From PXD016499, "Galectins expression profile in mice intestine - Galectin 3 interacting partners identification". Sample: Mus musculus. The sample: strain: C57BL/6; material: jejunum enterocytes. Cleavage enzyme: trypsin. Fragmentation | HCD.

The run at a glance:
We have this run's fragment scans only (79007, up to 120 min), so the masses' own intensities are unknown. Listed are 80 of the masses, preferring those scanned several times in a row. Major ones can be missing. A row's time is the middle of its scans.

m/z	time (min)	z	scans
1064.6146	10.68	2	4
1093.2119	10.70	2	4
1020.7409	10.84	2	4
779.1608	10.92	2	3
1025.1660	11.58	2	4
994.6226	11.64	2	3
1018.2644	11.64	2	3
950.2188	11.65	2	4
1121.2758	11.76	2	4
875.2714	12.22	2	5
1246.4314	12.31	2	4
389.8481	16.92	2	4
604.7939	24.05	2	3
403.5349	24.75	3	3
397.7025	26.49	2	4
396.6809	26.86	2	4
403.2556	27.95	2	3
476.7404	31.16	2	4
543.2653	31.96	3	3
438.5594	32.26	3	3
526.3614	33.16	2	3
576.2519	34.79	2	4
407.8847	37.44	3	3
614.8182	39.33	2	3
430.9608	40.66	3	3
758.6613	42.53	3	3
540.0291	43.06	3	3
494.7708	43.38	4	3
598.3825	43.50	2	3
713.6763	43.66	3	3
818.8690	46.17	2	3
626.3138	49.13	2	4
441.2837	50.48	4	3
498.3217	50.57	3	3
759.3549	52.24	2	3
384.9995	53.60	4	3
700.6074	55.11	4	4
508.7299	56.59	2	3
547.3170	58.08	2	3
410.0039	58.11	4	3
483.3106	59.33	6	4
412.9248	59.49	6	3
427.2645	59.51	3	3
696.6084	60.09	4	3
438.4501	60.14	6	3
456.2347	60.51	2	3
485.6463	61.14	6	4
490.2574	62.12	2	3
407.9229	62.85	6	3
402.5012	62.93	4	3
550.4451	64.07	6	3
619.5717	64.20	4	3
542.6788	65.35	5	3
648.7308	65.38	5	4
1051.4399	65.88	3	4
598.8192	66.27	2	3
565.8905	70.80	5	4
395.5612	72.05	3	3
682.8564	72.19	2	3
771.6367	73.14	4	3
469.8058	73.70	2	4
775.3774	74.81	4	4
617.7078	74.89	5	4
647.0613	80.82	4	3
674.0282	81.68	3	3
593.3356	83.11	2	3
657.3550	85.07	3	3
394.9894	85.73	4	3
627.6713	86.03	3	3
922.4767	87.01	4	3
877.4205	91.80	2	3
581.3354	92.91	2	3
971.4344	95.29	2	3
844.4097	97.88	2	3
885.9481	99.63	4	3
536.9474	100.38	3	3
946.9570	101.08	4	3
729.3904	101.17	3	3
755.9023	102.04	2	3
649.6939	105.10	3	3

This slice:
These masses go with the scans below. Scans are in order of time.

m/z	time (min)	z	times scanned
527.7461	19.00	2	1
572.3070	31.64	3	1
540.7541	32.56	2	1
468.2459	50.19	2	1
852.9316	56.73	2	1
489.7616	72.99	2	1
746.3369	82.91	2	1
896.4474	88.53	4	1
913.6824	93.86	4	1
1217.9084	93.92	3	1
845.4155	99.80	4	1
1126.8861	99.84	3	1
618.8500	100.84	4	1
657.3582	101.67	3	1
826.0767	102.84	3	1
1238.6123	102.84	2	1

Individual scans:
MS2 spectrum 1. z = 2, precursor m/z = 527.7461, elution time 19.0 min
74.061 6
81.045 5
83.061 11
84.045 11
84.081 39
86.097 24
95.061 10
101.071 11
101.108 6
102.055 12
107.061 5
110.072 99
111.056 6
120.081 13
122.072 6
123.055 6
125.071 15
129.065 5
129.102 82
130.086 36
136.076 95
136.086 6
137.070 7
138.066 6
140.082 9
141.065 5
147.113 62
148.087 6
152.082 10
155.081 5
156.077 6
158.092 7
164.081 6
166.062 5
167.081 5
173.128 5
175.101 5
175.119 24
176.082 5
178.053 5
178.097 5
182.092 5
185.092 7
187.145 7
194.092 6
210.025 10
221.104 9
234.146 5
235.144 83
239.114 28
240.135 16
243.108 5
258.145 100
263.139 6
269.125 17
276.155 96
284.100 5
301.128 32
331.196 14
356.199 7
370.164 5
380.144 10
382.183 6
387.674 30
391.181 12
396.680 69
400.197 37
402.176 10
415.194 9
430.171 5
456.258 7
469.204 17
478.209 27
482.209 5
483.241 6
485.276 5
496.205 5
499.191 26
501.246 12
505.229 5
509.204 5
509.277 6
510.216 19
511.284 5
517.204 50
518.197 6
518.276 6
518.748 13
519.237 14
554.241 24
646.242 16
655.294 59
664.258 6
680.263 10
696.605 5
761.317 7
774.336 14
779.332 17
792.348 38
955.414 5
First choice: VYHTYDEK
Conf.: high
Close rivals: nothing close
Peaks accounted for: 258.145 [y2-H2O]; 110.072 [immonium H]; 276.155 [y2]; 136.076 [immonium Y]; 235.144 [a2]; 129.102 [y1-H2O]; 396.680 [y6 2+]; 147.113 [y1]; 655.294 [y5]; 517.204 [internal HTYD]; 84.081 [immonium K-NH3]; 792.348 [y6]; 400.197 [b3]; 130.086 [y1-NH3]; 301.128 [internal YH]; 387.674 [y6-H2O 2+]; 239.114 [internal HT]; 478.209 [y7 2+]; 554.241 [y4]; 779.332 [b6]; 469.204 [y7-H2O 2+]; 519.237 [parent-NH3 2+]; 774.336 [y6-H2O]; 501.246 [b4]; 102.055 [immonium E]; 391.181 [y3]; 84.045 [immonium E-H2O]; 402.176 [internal YHT]; 380.144 [internal TYD]; 221.104 [internal HT-H2O]; 761.317 [b6-H2O]; 101.108 [immonium K]; 483.241 [b4-H2O]; 263.139 [b2]; 382.183 [b3-H2O]; 74.061 [immonium T]; 955.414 [y7]

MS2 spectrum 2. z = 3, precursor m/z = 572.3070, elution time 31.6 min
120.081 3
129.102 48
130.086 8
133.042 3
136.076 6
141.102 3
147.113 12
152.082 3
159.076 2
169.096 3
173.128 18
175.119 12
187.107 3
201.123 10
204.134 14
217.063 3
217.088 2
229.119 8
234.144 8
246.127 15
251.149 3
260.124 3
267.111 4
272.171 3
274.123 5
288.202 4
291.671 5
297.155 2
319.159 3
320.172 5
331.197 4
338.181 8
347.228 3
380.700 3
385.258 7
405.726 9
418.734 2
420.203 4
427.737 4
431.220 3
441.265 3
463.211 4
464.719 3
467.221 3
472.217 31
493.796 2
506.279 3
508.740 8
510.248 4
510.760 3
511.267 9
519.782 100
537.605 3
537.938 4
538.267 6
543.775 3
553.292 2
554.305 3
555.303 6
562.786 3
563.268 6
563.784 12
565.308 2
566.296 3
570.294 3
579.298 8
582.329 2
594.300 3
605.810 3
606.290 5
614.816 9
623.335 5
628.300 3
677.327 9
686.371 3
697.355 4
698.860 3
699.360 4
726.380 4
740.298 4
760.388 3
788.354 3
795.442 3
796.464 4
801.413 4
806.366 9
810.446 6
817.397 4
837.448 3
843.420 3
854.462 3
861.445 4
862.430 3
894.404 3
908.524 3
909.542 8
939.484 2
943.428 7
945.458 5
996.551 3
First choice: no confident match

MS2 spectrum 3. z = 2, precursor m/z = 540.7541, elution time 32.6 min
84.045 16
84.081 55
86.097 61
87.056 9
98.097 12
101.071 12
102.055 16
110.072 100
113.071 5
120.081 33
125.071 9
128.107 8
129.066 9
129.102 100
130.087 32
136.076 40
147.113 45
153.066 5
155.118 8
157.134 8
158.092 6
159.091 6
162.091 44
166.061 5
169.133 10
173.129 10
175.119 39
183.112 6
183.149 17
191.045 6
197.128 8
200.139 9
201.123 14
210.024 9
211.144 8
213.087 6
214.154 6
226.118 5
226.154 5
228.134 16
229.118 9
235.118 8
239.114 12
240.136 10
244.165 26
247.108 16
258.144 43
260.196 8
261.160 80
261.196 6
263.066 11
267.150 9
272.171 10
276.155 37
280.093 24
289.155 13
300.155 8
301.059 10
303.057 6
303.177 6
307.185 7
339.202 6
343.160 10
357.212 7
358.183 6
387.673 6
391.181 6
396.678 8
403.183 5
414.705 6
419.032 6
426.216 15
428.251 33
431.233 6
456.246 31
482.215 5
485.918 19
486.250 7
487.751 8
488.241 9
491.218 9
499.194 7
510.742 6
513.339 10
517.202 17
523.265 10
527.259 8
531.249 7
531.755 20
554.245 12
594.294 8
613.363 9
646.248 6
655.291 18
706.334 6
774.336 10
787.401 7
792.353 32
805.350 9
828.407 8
Against scan 1, this peptide measures about 26.02 Da heavier. The peaks in common include that scan's y1, y2, y3, y4, y5, y6 and y6 2+. Shifted by that mass: that scan's b2 to 289.155, b3 to 426.216, b4 to 527.259, b6 to 805.350.
First choice: (+26.02)-VYHTYDEK
Conf.: medium
Close rivals: nothing close
Peaks accounted for: 110.072 [immonium H]; 129.102 [y1-H2O]; 261.160 [a2]; 84.081 [immonium K-NH3]; 147.113 [y1]; 258.144 [y2-H2O]; 136.076 [immonium Y]; 276.155 [y2]; 130.087 [y1-NH3]; 792.353 [y6]; 531.755 [parent-H2O 2+]; 655.291 [y5]; 517.202 [internal HTYD]; 102.055 [immonium E]; 84.045 [immonium E-H2O]; 426.216 [b3]; 289.155 [b2]; 554.245 [y4]; 98.097 [a1]; 774.336 [y6-H2O]; 805.350 [b6]; 396.678 [y6 2+]; 527.259 [b4]; 391.181 [y3]; 387.673 [y6-H2O 2+]; 403.183 [b6 2+]

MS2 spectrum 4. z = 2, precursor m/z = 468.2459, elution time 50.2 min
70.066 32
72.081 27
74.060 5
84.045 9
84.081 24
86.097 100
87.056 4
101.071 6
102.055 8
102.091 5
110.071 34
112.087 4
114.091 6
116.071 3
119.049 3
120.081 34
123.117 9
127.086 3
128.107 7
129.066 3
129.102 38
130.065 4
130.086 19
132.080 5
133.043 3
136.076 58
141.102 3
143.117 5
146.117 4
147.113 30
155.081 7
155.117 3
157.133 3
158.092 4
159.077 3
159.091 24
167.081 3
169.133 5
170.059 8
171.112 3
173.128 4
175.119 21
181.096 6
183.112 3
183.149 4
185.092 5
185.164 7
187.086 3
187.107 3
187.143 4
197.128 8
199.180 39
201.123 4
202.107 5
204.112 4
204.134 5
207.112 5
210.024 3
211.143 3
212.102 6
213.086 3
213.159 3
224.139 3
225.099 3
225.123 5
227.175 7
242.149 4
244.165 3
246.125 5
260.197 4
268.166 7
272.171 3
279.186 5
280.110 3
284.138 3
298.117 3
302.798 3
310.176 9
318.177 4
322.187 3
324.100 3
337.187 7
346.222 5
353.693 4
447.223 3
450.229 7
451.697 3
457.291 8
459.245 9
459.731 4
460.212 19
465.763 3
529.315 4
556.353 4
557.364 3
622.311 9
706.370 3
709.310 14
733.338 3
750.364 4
First choice: LIFDENGK
Conf.: high
Close rivals: nothing close
Peaks accounted for: 86.097 [immonium L/I]; 199.180 [a2]; 129.102 [y1-H2O]; 120.081 [immonium F]; 147.113 [y1]; 84.081 [immonium K-NH3]; 130.086 [y1-NH3]; 709.310 [y6]; 84.045 [immonium E-H2O]; 102.055 [immonium E]; 227.175 [b2]; 204.134 [y2]; 87.056 [immonium N]; 318.177 [y3]; 459.731 [parent-NH3 2+]; 447.223 [y4]; 187.107 [y2-NH3]

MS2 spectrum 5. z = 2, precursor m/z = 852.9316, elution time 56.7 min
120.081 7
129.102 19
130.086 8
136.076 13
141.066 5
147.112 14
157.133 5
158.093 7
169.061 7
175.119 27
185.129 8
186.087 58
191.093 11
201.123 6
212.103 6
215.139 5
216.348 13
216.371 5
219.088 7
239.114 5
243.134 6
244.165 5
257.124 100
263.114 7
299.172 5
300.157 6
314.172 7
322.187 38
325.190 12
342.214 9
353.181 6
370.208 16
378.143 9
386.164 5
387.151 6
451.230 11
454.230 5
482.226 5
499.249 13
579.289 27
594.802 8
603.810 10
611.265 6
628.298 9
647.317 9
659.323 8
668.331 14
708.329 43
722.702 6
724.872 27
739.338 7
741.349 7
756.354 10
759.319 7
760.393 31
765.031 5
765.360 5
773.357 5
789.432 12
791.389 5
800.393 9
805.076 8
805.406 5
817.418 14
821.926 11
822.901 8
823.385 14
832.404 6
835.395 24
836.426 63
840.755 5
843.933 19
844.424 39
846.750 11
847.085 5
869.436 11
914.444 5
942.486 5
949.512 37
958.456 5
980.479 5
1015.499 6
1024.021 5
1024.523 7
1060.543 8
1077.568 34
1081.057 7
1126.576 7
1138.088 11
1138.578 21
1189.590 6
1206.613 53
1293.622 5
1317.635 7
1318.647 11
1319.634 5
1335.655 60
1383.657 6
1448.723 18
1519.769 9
First choice: ANALEEQLKEQEFR
Conf.: high
Close rivals: nothing close
Peaks accounted for: 257.124 [b3]; 836.426 [y6]; 1335.655 [y10]; 186.087 [b2]; 1206.613 [y9]; 708.329 [y5]; 844.424 [parent-NH3 2+]; 322.187 [y2]; 949.512 [y7]; 1077.568 [y8]; 760.393 [y12 2+]; 175.119 [y1]; 579.289 [y4]; 724.872 [y11 2+]; 843.933 [parent-H2O 2+]; 370.208 [b4]; 817.418 [y13 2+]; 668.331 [y10 2+]; 499.249 [b5]; 869.436 [b8]; 451.230 [y3]; 1318.647 [y10-H2O isotope]; 603.810 [y9 2+]; 756.354 [b7]; 342.214 [a4]; 1519.769 [y12]; 628.298 [b6]; 659.323 [y10-H2O 2+]; 1060.543 [y8-NH3]; 594.802 [y9-H2O 2+]; 185.129 [internal AL]; 158.093 [a2]; 169.061 [b2-NH3]; 314.172 [internal ALE]; 1317.635 [y10-H2O]; 1126.576 [b10]; 120.081 [immonium F]; 353.181 [b4-NH3]; 611.265 [b6-NH3]; 243.134 [internal LE]; 387.151 [internal EEQ]; 1189.590 [y9-NH3]; 157.133 [internal AL-CO]; 239.114 [b3-H2O]; 215.139 [internal LE-CO]; 299.172 [internal NAL]; 482.226 [b5-NH3]

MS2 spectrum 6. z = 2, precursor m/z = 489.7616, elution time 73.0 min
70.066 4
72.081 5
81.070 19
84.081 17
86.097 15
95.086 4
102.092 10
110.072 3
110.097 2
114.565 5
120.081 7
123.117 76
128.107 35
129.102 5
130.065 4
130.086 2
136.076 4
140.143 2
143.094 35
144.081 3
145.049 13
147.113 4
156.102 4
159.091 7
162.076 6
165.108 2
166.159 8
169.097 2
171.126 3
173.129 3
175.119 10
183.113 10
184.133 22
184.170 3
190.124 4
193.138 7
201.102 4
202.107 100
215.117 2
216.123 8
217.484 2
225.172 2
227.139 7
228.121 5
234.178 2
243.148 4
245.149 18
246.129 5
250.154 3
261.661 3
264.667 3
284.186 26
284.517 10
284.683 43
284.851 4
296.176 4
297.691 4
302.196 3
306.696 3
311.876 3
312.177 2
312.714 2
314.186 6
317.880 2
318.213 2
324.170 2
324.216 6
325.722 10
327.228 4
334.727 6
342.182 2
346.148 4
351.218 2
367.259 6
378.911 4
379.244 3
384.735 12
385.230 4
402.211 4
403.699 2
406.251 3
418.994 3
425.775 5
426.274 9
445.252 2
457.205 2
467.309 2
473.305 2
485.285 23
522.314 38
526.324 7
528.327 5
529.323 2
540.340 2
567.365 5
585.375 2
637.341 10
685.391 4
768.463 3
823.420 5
First choice: (+42.01)-IWDPIHR
Conf.: very low
Close rivals: nothing close
Peaks accounted for: 522.314 [y4]; 128.107 [a1]; 86.097 [immonium L/I]; 175.119 [y1]; 637.341 [y5]; 159.091 [immonium W]; 314.186 [a2]; 823.420 [y6]; 156.102 [b1]; 70.066 [immonium P]; 110.072 [immonium H]; 261.661 [y4 2+]; 457.205 [b3]; 324.170 [b2-H2O]; 342.182 [b2]; 403.699 [y6-NH3 2+]; 312.177 [y2]

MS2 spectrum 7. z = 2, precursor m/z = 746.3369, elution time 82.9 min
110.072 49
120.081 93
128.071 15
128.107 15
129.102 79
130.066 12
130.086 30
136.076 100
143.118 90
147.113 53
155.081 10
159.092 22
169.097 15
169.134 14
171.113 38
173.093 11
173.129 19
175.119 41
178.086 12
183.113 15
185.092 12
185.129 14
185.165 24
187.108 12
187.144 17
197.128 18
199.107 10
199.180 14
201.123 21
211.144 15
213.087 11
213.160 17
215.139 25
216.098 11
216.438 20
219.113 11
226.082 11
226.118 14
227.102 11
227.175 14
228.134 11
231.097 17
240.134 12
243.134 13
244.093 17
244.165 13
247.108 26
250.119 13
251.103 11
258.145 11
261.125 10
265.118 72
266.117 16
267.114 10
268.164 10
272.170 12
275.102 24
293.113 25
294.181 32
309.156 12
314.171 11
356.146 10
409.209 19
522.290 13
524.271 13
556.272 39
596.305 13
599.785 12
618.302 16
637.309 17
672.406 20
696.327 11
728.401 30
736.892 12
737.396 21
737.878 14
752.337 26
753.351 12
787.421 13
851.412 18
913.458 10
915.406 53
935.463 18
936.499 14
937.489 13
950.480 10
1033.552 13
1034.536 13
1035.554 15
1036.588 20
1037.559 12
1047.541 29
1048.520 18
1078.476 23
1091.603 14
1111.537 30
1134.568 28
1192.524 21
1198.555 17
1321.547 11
First choice: GIENYYDDLDFK
Conf.: high
Close rivals: nothing close
Peaks accounted for: 136.076 [immonium Y]; 120.081 [immonium F]; 143.118 [a2]; 129.102 [y1-H2O]; 915.406 [y7]; 147.113 [y1]; 171.113 [b2]; 294.181 [y2]; 130.086 [y1-NH3]; 752.337 [y6]; 1078.476 [y8]; 1192.524 [y9]; 409.209 [y3]; 637.309 [y5]; 522.290 [y4]; 1321.547 [y10]

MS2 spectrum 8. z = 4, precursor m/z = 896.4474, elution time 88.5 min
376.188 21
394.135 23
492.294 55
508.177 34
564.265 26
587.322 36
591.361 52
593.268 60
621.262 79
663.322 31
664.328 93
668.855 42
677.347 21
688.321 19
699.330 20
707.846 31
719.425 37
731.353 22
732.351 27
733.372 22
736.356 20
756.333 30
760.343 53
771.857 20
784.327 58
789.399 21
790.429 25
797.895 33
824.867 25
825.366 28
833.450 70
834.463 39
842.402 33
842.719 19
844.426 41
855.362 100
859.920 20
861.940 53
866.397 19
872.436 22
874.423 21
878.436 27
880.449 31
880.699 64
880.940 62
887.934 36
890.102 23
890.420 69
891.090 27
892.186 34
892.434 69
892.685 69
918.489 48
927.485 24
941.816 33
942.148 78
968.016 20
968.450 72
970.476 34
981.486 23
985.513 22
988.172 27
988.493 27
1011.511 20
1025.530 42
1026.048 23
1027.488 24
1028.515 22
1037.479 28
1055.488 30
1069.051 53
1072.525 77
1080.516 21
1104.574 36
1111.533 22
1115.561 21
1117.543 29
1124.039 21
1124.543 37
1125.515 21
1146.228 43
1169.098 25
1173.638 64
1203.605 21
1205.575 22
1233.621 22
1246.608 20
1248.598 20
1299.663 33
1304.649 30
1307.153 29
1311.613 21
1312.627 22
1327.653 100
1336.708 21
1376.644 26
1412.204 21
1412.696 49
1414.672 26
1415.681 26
First choice: FSQM(+15.99)LHPIFEEASDVIKEEYPDKNQVVFAR
Conf.: high
Close rivals: nothing close
Peaks accounted for: 942.148 [y24 3+ isotope]; 833.450 [y7]; 892.434 [parent-NH3 4+ isotope]; 892.685 [parent-NH3 4+ 2nd isotope]; 1173.638 [y10]; 880.699 [parent-CH4SO 4+ isotope]; 492.294 [y4]; 861.940 [y14 2+]; 1069.051 [y18 2+]; 760.343 [b6]; 591.361 [y5]; 1412.696 [y24 2+ isotope]; 918.489 [y15 2+]; 1025.530 [y17 2+]; 668.855 [y11 2+]; 719.425 [y6]; 1124.543 [b19 2+ isotope]; 1104.574 [y19 2+]; 587.322 [y10 2+]; 970.476 [b8]; 892.186 [parent-NH3 4+]; 797.895 [y13 2+]; 941.816 [y24 3+]; 880.449 [parent-CH4SO 4+]; 1307.153 [y22 2+]; 1117.543 [b9]; 825.366 [b14 2+ isotope]; 732.351 [a6]; 824.867 [b14 2+]; 1169.098 [y20 2+]; 733.372 [y12 2+]; 1205.575 [b20 2+]; 1233.621 [y21 2+]; 1124.039 [b19 2+]; 1412.204 [y24 2+]; 1336.708 [y11]; 1311.613 [b22 2+]; 1246.608 [b10]; 968.016 [y16 2+]; 688.321 [b11 2+]

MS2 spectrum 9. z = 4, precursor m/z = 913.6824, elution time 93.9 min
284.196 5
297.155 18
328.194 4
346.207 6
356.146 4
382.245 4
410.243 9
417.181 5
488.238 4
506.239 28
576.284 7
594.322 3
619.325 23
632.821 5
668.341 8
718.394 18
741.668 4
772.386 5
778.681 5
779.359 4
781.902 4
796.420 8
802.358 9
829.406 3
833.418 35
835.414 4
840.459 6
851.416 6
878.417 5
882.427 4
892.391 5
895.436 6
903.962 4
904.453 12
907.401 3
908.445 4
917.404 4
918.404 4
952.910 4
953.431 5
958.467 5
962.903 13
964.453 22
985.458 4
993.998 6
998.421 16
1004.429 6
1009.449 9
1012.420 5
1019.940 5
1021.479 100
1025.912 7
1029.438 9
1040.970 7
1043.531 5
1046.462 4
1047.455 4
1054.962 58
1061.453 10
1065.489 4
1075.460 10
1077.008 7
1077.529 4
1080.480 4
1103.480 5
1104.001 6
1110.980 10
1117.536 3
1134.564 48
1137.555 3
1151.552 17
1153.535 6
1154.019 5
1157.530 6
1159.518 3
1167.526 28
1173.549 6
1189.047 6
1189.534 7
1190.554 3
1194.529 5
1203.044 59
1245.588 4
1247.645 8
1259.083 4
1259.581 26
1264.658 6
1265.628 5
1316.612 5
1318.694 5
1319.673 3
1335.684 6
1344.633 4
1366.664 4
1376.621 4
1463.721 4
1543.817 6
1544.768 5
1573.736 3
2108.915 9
First choice: AIVDC(+57.02)GFEHPSEVQHEC(+57.02)IPQAILGMDVLC(+57.02)QAK
Conf.: high
Close rivals: nothing close
Peaks accounted for: 1021.479 [y9]; 1203.044 [b21 2+]; 1054.962 [b18 2+]; 1134.564 [y10]; 833.418 [y7]; 506.239 [y4]; 1167.526 [b20 2+]; 1259.581 [b22 2+]; 619.325 [y5]; 964.453 [y8]; 297.155 [internal PQA]; 718.394 [y6]; 998.421 [b17 2+]; 802.358 [b21 3+]; 1029.438 [b9]; 410.243 [internal IPQA]; 2108.915 [b18]; 1247.645 [y11]; 1543.817 [y14]; 346.207 [y3]; 1103.480 [b19 2+]; 892.391 [b8]; 1318.694 [y12]; 778.681 [b20 3+]; 417.181 [internal LGMD]; 284.196 [b3]; 1194.529 [b21-NH3 2+]; 918.404 [b16 2+]; 1046.462 [b18-NH3 2+]; 1344.633 [b24 2+]; 1117.536 [y10-NH3]; 1573.736 [b28 2+]

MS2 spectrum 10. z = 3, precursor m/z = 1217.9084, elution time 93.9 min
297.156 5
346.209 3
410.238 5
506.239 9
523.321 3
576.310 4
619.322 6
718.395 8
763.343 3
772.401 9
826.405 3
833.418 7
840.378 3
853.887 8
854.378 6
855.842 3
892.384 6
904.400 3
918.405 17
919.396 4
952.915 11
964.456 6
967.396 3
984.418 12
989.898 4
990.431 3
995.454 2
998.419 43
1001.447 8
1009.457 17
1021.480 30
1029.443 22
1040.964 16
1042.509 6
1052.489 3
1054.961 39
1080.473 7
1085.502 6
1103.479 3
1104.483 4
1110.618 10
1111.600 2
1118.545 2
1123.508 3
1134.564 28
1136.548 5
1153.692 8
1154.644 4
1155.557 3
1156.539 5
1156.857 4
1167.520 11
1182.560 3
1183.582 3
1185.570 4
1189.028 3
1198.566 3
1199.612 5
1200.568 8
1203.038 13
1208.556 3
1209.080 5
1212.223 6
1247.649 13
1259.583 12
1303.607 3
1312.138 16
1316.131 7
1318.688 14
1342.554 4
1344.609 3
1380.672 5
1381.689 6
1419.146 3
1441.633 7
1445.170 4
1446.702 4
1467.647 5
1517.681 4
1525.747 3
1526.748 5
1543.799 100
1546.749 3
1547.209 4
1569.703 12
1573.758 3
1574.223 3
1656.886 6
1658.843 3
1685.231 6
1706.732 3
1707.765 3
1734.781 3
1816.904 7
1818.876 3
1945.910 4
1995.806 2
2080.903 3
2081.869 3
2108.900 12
The same neutral mass as scan 9, in a different charge state and at about the same time. Recurring here: that scan's y6, y7, y8, y9, y10, y11, y12 and y14.
First choice: AIVDC(+57.02)GFEHPSEVQHEC(+57.02)IPQAILGMDVLC(+57.02)QAK
Conf.: high
Close rivals: nothing close
Peaks accounted for: 1543.799 [y14]; 998.419 [b17 2+]; 1054.961 [b18 2+]; 1021.480 [y9]; 1134.564 [y10]; 1029.443 [b9]; 918.405 [b16 2+]; 1312.138 [y23 2+]; 1318.688 [y12]; 1247.649 [y11]; 1203.038 [b21 2+]; 2108.900 [b18]; 1259.583 [b22 2+]; 1569.703 [b14]; 1167.520 [b20 2+]; 772.401 [y14 2+]; 506.239 [y4]; 718.395 [y6]; 853.887 [b15 2+]; 1001.447 [a9]; 1441.633 [b13]; 1316.131 [b23 2+]; 1816.904 [y16]; 833.418 [y7]; 1656.886 [y15]; 1212.223 [parent-NH3 3+]; 892.384 [b8]; 619.322 [y5]; 964.456 [y8]; 1380.672 [y24 2+]; 297.156 [internal PQA]; 1156.539 [y30 3+]; 1526.748 [y14-NH3]; 410.238 [internal IPQA]; 1467.647 [b26 2+]; 1445.170 [y25 2+]; 1342.554 [b12]; 1547.209 [y27 2+]; 989.898 [b17-NH3 2+]; 1344.609 [b24 2+]; 1706.732 [b15]; 1303.607 [y23-NH3 2+]; 1123.508 [y29 3+]; 763.343 [b7]; 523.321 [internal PQAIL]; 346.209 [y3]; 1155.557 [y20 2+]; 1573.758 [b28 2+]; 1103.479 [b19 2+]; 1995.806 [b17]

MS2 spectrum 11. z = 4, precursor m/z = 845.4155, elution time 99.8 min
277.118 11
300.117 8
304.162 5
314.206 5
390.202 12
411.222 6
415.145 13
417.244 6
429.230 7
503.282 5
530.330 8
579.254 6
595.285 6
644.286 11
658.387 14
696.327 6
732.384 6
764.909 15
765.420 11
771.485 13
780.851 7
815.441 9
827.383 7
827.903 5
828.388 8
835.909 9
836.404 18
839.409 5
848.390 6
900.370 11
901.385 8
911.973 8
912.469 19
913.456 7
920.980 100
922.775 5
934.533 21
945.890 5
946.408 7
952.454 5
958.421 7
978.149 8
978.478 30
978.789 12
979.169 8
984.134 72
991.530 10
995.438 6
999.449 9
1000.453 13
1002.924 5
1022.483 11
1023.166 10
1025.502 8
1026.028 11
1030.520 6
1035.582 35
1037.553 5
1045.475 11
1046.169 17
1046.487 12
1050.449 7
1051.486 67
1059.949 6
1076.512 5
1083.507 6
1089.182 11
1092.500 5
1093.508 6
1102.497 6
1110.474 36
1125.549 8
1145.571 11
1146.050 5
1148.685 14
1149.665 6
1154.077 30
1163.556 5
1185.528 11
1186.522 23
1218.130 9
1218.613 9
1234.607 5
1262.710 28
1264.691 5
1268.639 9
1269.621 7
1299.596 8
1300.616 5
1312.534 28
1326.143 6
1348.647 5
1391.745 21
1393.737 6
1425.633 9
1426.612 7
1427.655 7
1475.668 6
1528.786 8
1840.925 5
First choice: ILSDPSDDTKGFFDPNTHENLTYLQLLER
Conf.: high
Close rivals: nothing close
Peaks accounted for: 920.980 [y15 2+]; 984.134 [y25 3+]; 1051.486 [y27 3+]; 1035.582 [y8]; 1154.077 [y19 2+]; 978.478 [y16 2+]; 1262.710 [y10]; 1391.745 [y11]; 934.533 [y7]; 912.469 [y15-NH3 2+]; 764.909 [y12 2+]; 1148.685 [y9]; 658.387 [y5]; 771.485 [y6]; 415.145 [internal DPSD]; 1022.483 [y26 3+]; 644.286 [internal PSDDTK]; 1089.182 [y28 3+]; 1145.571 [y19-NH3 2+]; 1268.639 [y21 2+]; 1218.130 [y20 2+]; 815.441 [y13 2+]; 911.973 [y15-H2O 2+]; 530.330 [y4]; 1125.549 [y18 2+]; 300.117 [internal SDP]; 1528.786 [y12]; 1050.449 [b19-NH3 2+]; 429.230 [b4]; 411.222 [b4-H2O]; 1326.143 [y22 2+]; 417.244 [y3]; 314.206 [b3]; 1840.925 [y15]; 1163.556 [b21-H2O 2+]; 304.162 [y2]; 922.775 [y23 3+]

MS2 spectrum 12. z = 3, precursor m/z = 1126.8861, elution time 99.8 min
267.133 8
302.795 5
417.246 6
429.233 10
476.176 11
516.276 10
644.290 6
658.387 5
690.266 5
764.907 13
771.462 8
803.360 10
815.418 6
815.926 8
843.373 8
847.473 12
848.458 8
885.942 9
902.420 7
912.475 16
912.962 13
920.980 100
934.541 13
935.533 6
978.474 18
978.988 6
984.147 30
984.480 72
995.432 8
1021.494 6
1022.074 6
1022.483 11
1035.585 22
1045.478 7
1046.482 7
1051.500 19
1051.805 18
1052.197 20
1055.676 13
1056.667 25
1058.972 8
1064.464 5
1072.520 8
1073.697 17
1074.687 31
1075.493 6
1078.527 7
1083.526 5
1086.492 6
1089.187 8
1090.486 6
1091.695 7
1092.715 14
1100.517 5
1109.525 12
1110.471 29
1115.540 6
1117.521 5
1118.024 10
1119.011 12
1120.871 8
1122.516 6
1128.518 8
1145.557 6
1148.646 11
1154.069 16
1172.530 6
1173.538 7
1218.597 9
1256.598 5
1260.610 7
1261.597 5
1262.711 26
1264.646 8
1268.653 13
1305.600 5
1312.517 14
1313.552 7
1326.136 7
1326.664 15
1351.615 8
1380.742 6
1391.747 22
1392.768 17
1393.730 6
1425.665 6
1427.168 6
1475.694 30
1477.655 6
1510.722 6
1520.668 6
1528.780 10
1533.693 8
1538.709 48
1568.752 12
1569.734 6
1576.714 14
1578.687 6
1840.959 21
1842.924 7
Same neutral mass as scan 11, at another charge and at about the same time. Recurring here: scan 11's y15, y15 2+, y19 2+, y21 2+, y22 2+, y26 3+, y27 3+ and y28 3+.
First choice: ILSDPSDDTKGFFDPNTHENLTYLQLLER
Conf.: high
Close rivals: nothing close
Peaks accounted for: 920.980 [y15 2+]; 1538.709 [b14]; 1475.694 [y25 2+]; 1262.711 [y10]; 1035.585 [y8]; 1391.747 [y11]; 1840.959 [y15]; 1051.500 [y27 3+]; 912.475 [y15-NH3 2+]; 1154.069 [y19 2+]; 1576.714 [y27 2+]; 1268.653 [y21 2+]; 934.541 [y7]; 764.907 [y12 2+]; 1148.646 [y9]; 1022.483 [y26 3+]; 429.233 [b4]; 843.373 [b8]; 1058.972 [b19 2+]; 815.926 [y13 2+ isotope]; 1120.871 [parent-H2O 3+]; 1072.520 [b10]; 1089.187 [y28 3+]; 771.462 [y6]; 1326.136 [y22 2+]; 644.290 [internal PSDDTK]; 1520.668 [b14-H2O]; 815.418 [y13 2+]; 1145.557 [y19-NH3 2+]; 417.246 [y3]; 1172.530 [b21 2+]; 1427.168 [y24 2+]; 658.387 [y5]

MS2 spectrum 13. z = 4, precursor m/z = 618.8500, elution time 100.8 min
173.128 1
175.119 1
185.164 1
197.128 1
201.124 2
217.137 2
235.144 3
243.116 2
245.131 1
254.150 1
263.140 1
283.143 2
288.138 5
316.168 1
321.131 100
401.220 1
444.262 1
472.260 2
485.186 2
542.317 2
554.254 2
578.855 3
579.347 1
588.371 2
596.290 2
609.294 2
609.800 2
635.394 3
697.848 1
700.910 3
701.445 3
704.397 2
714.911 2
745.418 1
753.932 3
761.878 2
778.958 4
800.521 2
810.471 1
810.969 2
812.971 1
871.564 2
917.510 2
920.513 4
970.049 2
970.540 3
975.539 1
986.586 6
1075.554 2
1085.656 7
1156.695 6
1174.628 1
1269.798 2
First choice: YVATVVGYLVVSRPFLDLAHPR
Conf.: fairly high
Close rivals: nothing close
Peaks accounted for: 920.513 [y16 2+]; 753.932 [y13 2+]; 235.144 [a2]; 704.397 [b13 2+]; 970.049 [y17 2+]; 810.969 [y14 2+ isotope]; 175.119 [y1]; 263.140 [b2]; 810.471 [y14 2+]; 245.131 [b2-H2O]; 745.418 [y13-NH3 2+]; 316.168 [b3-H2O]

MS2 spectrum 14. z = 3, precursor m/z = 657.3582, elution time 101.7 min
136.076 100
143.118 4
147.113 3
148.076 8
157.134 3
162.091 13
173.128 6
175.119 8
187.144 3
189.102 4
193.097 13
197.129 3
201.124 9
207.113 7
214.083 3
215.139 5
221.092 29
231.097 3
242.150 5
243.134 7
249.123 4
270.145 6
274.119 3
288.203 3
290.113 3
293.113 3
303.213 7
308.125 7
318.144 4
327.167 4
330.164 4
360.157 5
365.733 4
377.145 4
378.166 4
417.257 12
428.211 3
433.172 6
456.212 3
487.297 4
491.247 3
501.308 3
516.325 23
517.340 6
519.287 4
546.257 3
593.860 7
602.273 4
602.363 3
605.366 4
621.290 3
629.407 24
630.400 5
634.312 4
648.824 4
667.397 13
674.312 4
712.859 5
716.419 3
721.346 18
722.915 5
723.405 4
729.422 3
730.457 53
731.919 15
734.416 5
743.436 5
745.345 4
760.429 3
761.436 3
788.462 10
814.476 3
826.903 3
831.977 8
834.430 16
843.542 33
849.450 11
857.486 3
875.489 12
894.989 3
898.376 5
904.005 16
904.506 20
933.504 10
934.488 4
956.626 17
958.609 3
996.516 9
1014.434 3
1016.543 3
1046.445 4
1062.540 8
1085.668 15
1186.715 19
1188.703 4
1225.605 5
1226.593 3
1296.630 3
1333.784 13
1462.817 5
First choice: YGSSLEFTELLTLVNRK
Conf.: high
Close rivals: nothing close
Peaks accounted for: 136.076 [immonium Y]; 730.457 [y6]; 843.542 [y7]; 221.092 [b2]; 629.407 [y5]; 516.325 [y4]; 904.506 [y16 2+ isotope]; 1186.715 [y10]; 956.626 [y8]; 904.005 [y16 2+]; 731.919 [y12 2+]; 1085.668 [y9]; 1333.784 [y11]; 193.097 [a2]; 667.397 [y11 2+]; 875.489 [y15 2+]; 417.257 [y3]; 788.462 [y13 2+]; 201.124 [internal SL]; 831.977 [y14 2+]; 593.860 [y10 2+]; 303.213 [y2]; 243.134 [internal LE]; 308.125 [b3]; 173.128 [internal SL-CO]; 215.139 [internal LT]; 722.915 [y12-H2O 2+]; 1462.817 [y12]; 360.157 [internal EFT-H2O]; 723.405 [y12-NH3 2+]; 365.733 [y6 2+]; 377.145 [b4-H2O]; 249.123 [internal FT]; 330.164 [internal SLE]; 378.166 [internal EFT]; 231.097 [internal TE]; 894.989 [y16-H2O 2+]; 147.113 [y1]; 187.144 [internal LT-CO]; 491.247 [internal LEFT]; 1014.434 [b9]; 290.113 [b3-H2O]; 197.129 [internal LT-H2O]

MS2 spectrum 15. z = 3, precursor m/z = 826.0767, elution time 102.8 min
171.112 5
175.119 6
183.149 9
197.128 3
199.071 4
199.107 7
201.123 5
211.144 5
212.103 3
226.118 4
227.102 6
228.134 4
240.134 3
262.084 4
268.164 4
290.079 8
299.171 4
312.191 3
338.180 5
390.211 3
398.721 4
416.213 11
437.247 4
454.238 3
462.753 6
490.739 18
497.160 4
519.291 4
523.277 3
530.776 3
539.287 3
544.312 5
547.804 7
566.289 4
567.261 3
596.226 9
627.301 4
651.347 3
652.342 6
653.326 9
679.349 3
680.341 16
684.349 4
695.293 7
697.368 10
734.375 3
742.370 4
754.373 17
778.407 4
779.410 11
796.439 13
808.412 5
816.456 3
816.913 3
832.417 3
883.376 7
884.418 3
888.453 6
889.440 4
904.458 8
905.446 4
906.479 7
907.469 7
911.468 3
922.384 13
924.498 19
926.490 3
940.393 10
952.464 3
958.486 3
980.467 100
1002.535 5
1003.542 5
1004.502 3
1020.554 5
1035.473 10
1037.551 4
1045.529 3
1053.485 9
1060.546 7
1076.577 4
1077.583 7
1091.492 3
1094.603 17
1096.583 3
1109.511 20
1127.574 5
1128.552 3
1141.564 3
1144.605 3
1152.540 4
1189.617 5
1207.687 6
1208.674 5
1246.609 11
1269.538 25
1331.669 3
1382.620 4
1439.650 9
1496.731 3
First choice: QPFPNIVQLGLC(+57.02)EPETSEVYR
Conf.: high
Close rivals: nothing close
Peaks accounted for: 980.467 [y8]; 1269.538 [y10]; 1109.511 [y9]; 924.498 [b8]; 490.739 [y8 2+]; 1094.603 [b10]; 754.373 [y6]; 680.341 [b6-NH3]; 796.439 [b7]; 779.410 [b7-NH3]; 697.368 [b6]; 653.326 [y5]; 1439.650 [y12]; 290.079 [internal C(+57.02)E]; 907.469 [b8-NH3]; 906.479 [b8-H2O]; 199.107 [internal EP-CO]; 1077.583 [b10-NH3]; 175.119 [y1]; 227.102 [internal EP]; 1207.687 [b11]; 1020.554 [b9-NH3]; 338.180 [y2]; 171.112 [internal LG]; 262.084 [internal C(+57.02)E-CO]; 566.289 [y4]; 1076.577 [b10-H2O]; 299.171 [internal QLG]; 226.118 [b2]; 437.247 [y3]; 1382.620 [y11]; 228.134 [internal NI]; 1091.492 [y9-H2O]; 567.261 [b5-NH3]; 679.349 [b6-H2O]; 212.103 [internal PN]

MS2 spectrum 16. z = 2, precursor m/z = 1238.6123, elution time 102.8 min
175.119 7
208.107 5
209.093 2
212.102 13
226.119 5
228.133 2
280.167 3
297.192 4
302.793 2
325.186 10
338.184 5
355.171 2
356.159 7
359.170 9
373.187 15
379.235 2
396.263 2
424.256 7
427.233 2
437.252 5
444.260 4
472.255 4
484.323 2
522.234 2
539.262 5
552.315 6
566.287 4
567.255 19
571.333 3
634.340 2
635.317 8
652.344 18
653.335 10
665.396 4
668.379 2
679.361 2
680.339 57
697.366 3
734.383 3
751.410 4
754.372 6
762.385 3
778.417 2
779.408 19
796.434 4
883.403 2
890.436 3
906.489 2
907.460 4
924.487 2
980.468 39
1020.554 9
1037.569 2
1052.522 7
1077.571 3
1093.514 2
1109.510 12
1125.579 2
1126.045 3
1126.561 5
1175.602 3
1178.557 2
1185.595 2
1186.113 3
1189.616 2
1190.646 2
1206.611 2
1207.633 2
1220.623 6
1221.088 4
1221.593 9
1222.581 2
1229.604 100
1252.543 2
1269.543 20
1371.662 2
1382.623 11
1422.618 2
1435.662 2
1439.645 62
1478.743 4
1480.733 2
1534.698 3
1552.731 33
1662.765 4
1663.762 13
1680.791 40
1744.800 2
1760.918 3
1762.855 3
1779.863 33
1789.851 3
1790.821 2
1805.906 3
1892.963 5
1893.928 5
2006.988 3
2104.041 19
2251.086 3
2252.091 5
The same neutral mass as scan 15, in a different charge state and at about the same time. Shared peaks include that scan's y3, y4, y6, y8, y9, y10, y11 and y12.
First choice: QPFPNIVQLGLC(+57.02)EPETSEVYR
Conf.: high
Close rivals: nothing close
Peaks accounted for: 1229.604 [parent-H2O 2+]; 1439.645 [y12]; 680.339 [b6-NH3]; 1680.791 [y14]; 980.468 [y8]; 1552.731 [y13]; 1779.863 [y15]; 1269.543 [y10]; 567.255 [b5-NH3]; 779.408 [b7-NH3]; 2104.041 [y18]; 373.187 [b3]; 1663.762 [y14-NH3]; 212.102 [internal PN]; 1109.510 [y9]; 1382.623 [y11]; 325.186 [internal PNI]; 1020.554 [b9-NH3]; 359.170 [internal FPN]; 635.317 [y5-H2O]; 175.119 [y1]; 1052.522 [y18 2+]; 424.256 [internal PNIV]; 356.159 [b3-NH3]; 552.315 [internal PNIVQ]; 754.372 [y6]; 2252.091 [y19 isotope]; 208.107 [b2-H2O]; 1892.963 [y16]; 226.119 [b2]; 1893.928 [b17-NH3]; 338.184 [y2]; 437.252 [y3]; 665.396 [internal PNIVQL]; 796.434 [b7]; 1478.743 [b13-H2O]; 907.460 [b8-NH3]; 566.287 [y4]; 1662.765 [y14-H2O]; 472.255 [internal FPNI]; 1126.045 [y19 2+]; 697.366 [b6]; 2251.086 [y19]; 2006.988 [y17]; 1805.906 [b16-H2O]; 890.436 [y15 2+]; 1077.571 [b10-NH3]; 668.379 [internal PFPNIV]; 209.093 [b2-NH3]; 778.417 [b7-H2O]; 1037.569 [b9]; 1190.646 [b11-NH3]; 355.171 [b3-H2O]; 228.133 [internal NI]; 679.361 [b6-H2O]; 906.489 [b8-H2O]; 924.487 [b8]; 1422.618 [y12-NH3]

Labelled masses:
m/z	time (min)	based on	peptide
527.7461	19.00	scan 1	VYHTYDEK
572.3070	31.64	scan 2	unlabelled
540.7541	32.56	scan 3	(+26.02)-VYHTYDEK (uncertain)
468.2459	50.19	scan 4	LIFDENGK
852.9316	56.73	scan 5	ANALEEQLKEQEFR
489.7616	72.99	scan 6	(+42.01)-IWDPIHR (only a guess)
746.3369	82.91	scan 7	GIENYYDDLDFK
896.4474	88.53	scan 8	FSQM(+15.99)LHPIFEEASDVIKEEYPDKNQVVFAR
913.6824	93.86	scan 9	AIVDC(+57.02)GFEHPSEVQHEC(+57.02)IPQAILGMDVLC(+57.02)QAK
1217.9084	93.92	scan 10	AIVDC(+57.02)GFEHPSEVQHEC(+57.02)IPQAILGMDVLC(+57.02)QAK
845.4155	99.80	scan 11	ILSDPSDDTKGFFDPNTHENLTYLQLLER
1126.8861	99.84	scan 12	ILSDPSDDTKGFFDPNTHENLTYLQLLER
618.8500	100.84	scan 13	YVATVVGYLVVSRPFLDLAHPR
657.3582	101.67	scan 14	YGSSLEFTELLTLVNRK
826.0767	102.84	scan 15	QPFPNIVQLGLC(+57.02)EPETSEVYR
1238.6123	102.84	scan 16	QPFPNIVQLGLC(+57.02)EPETSEVYR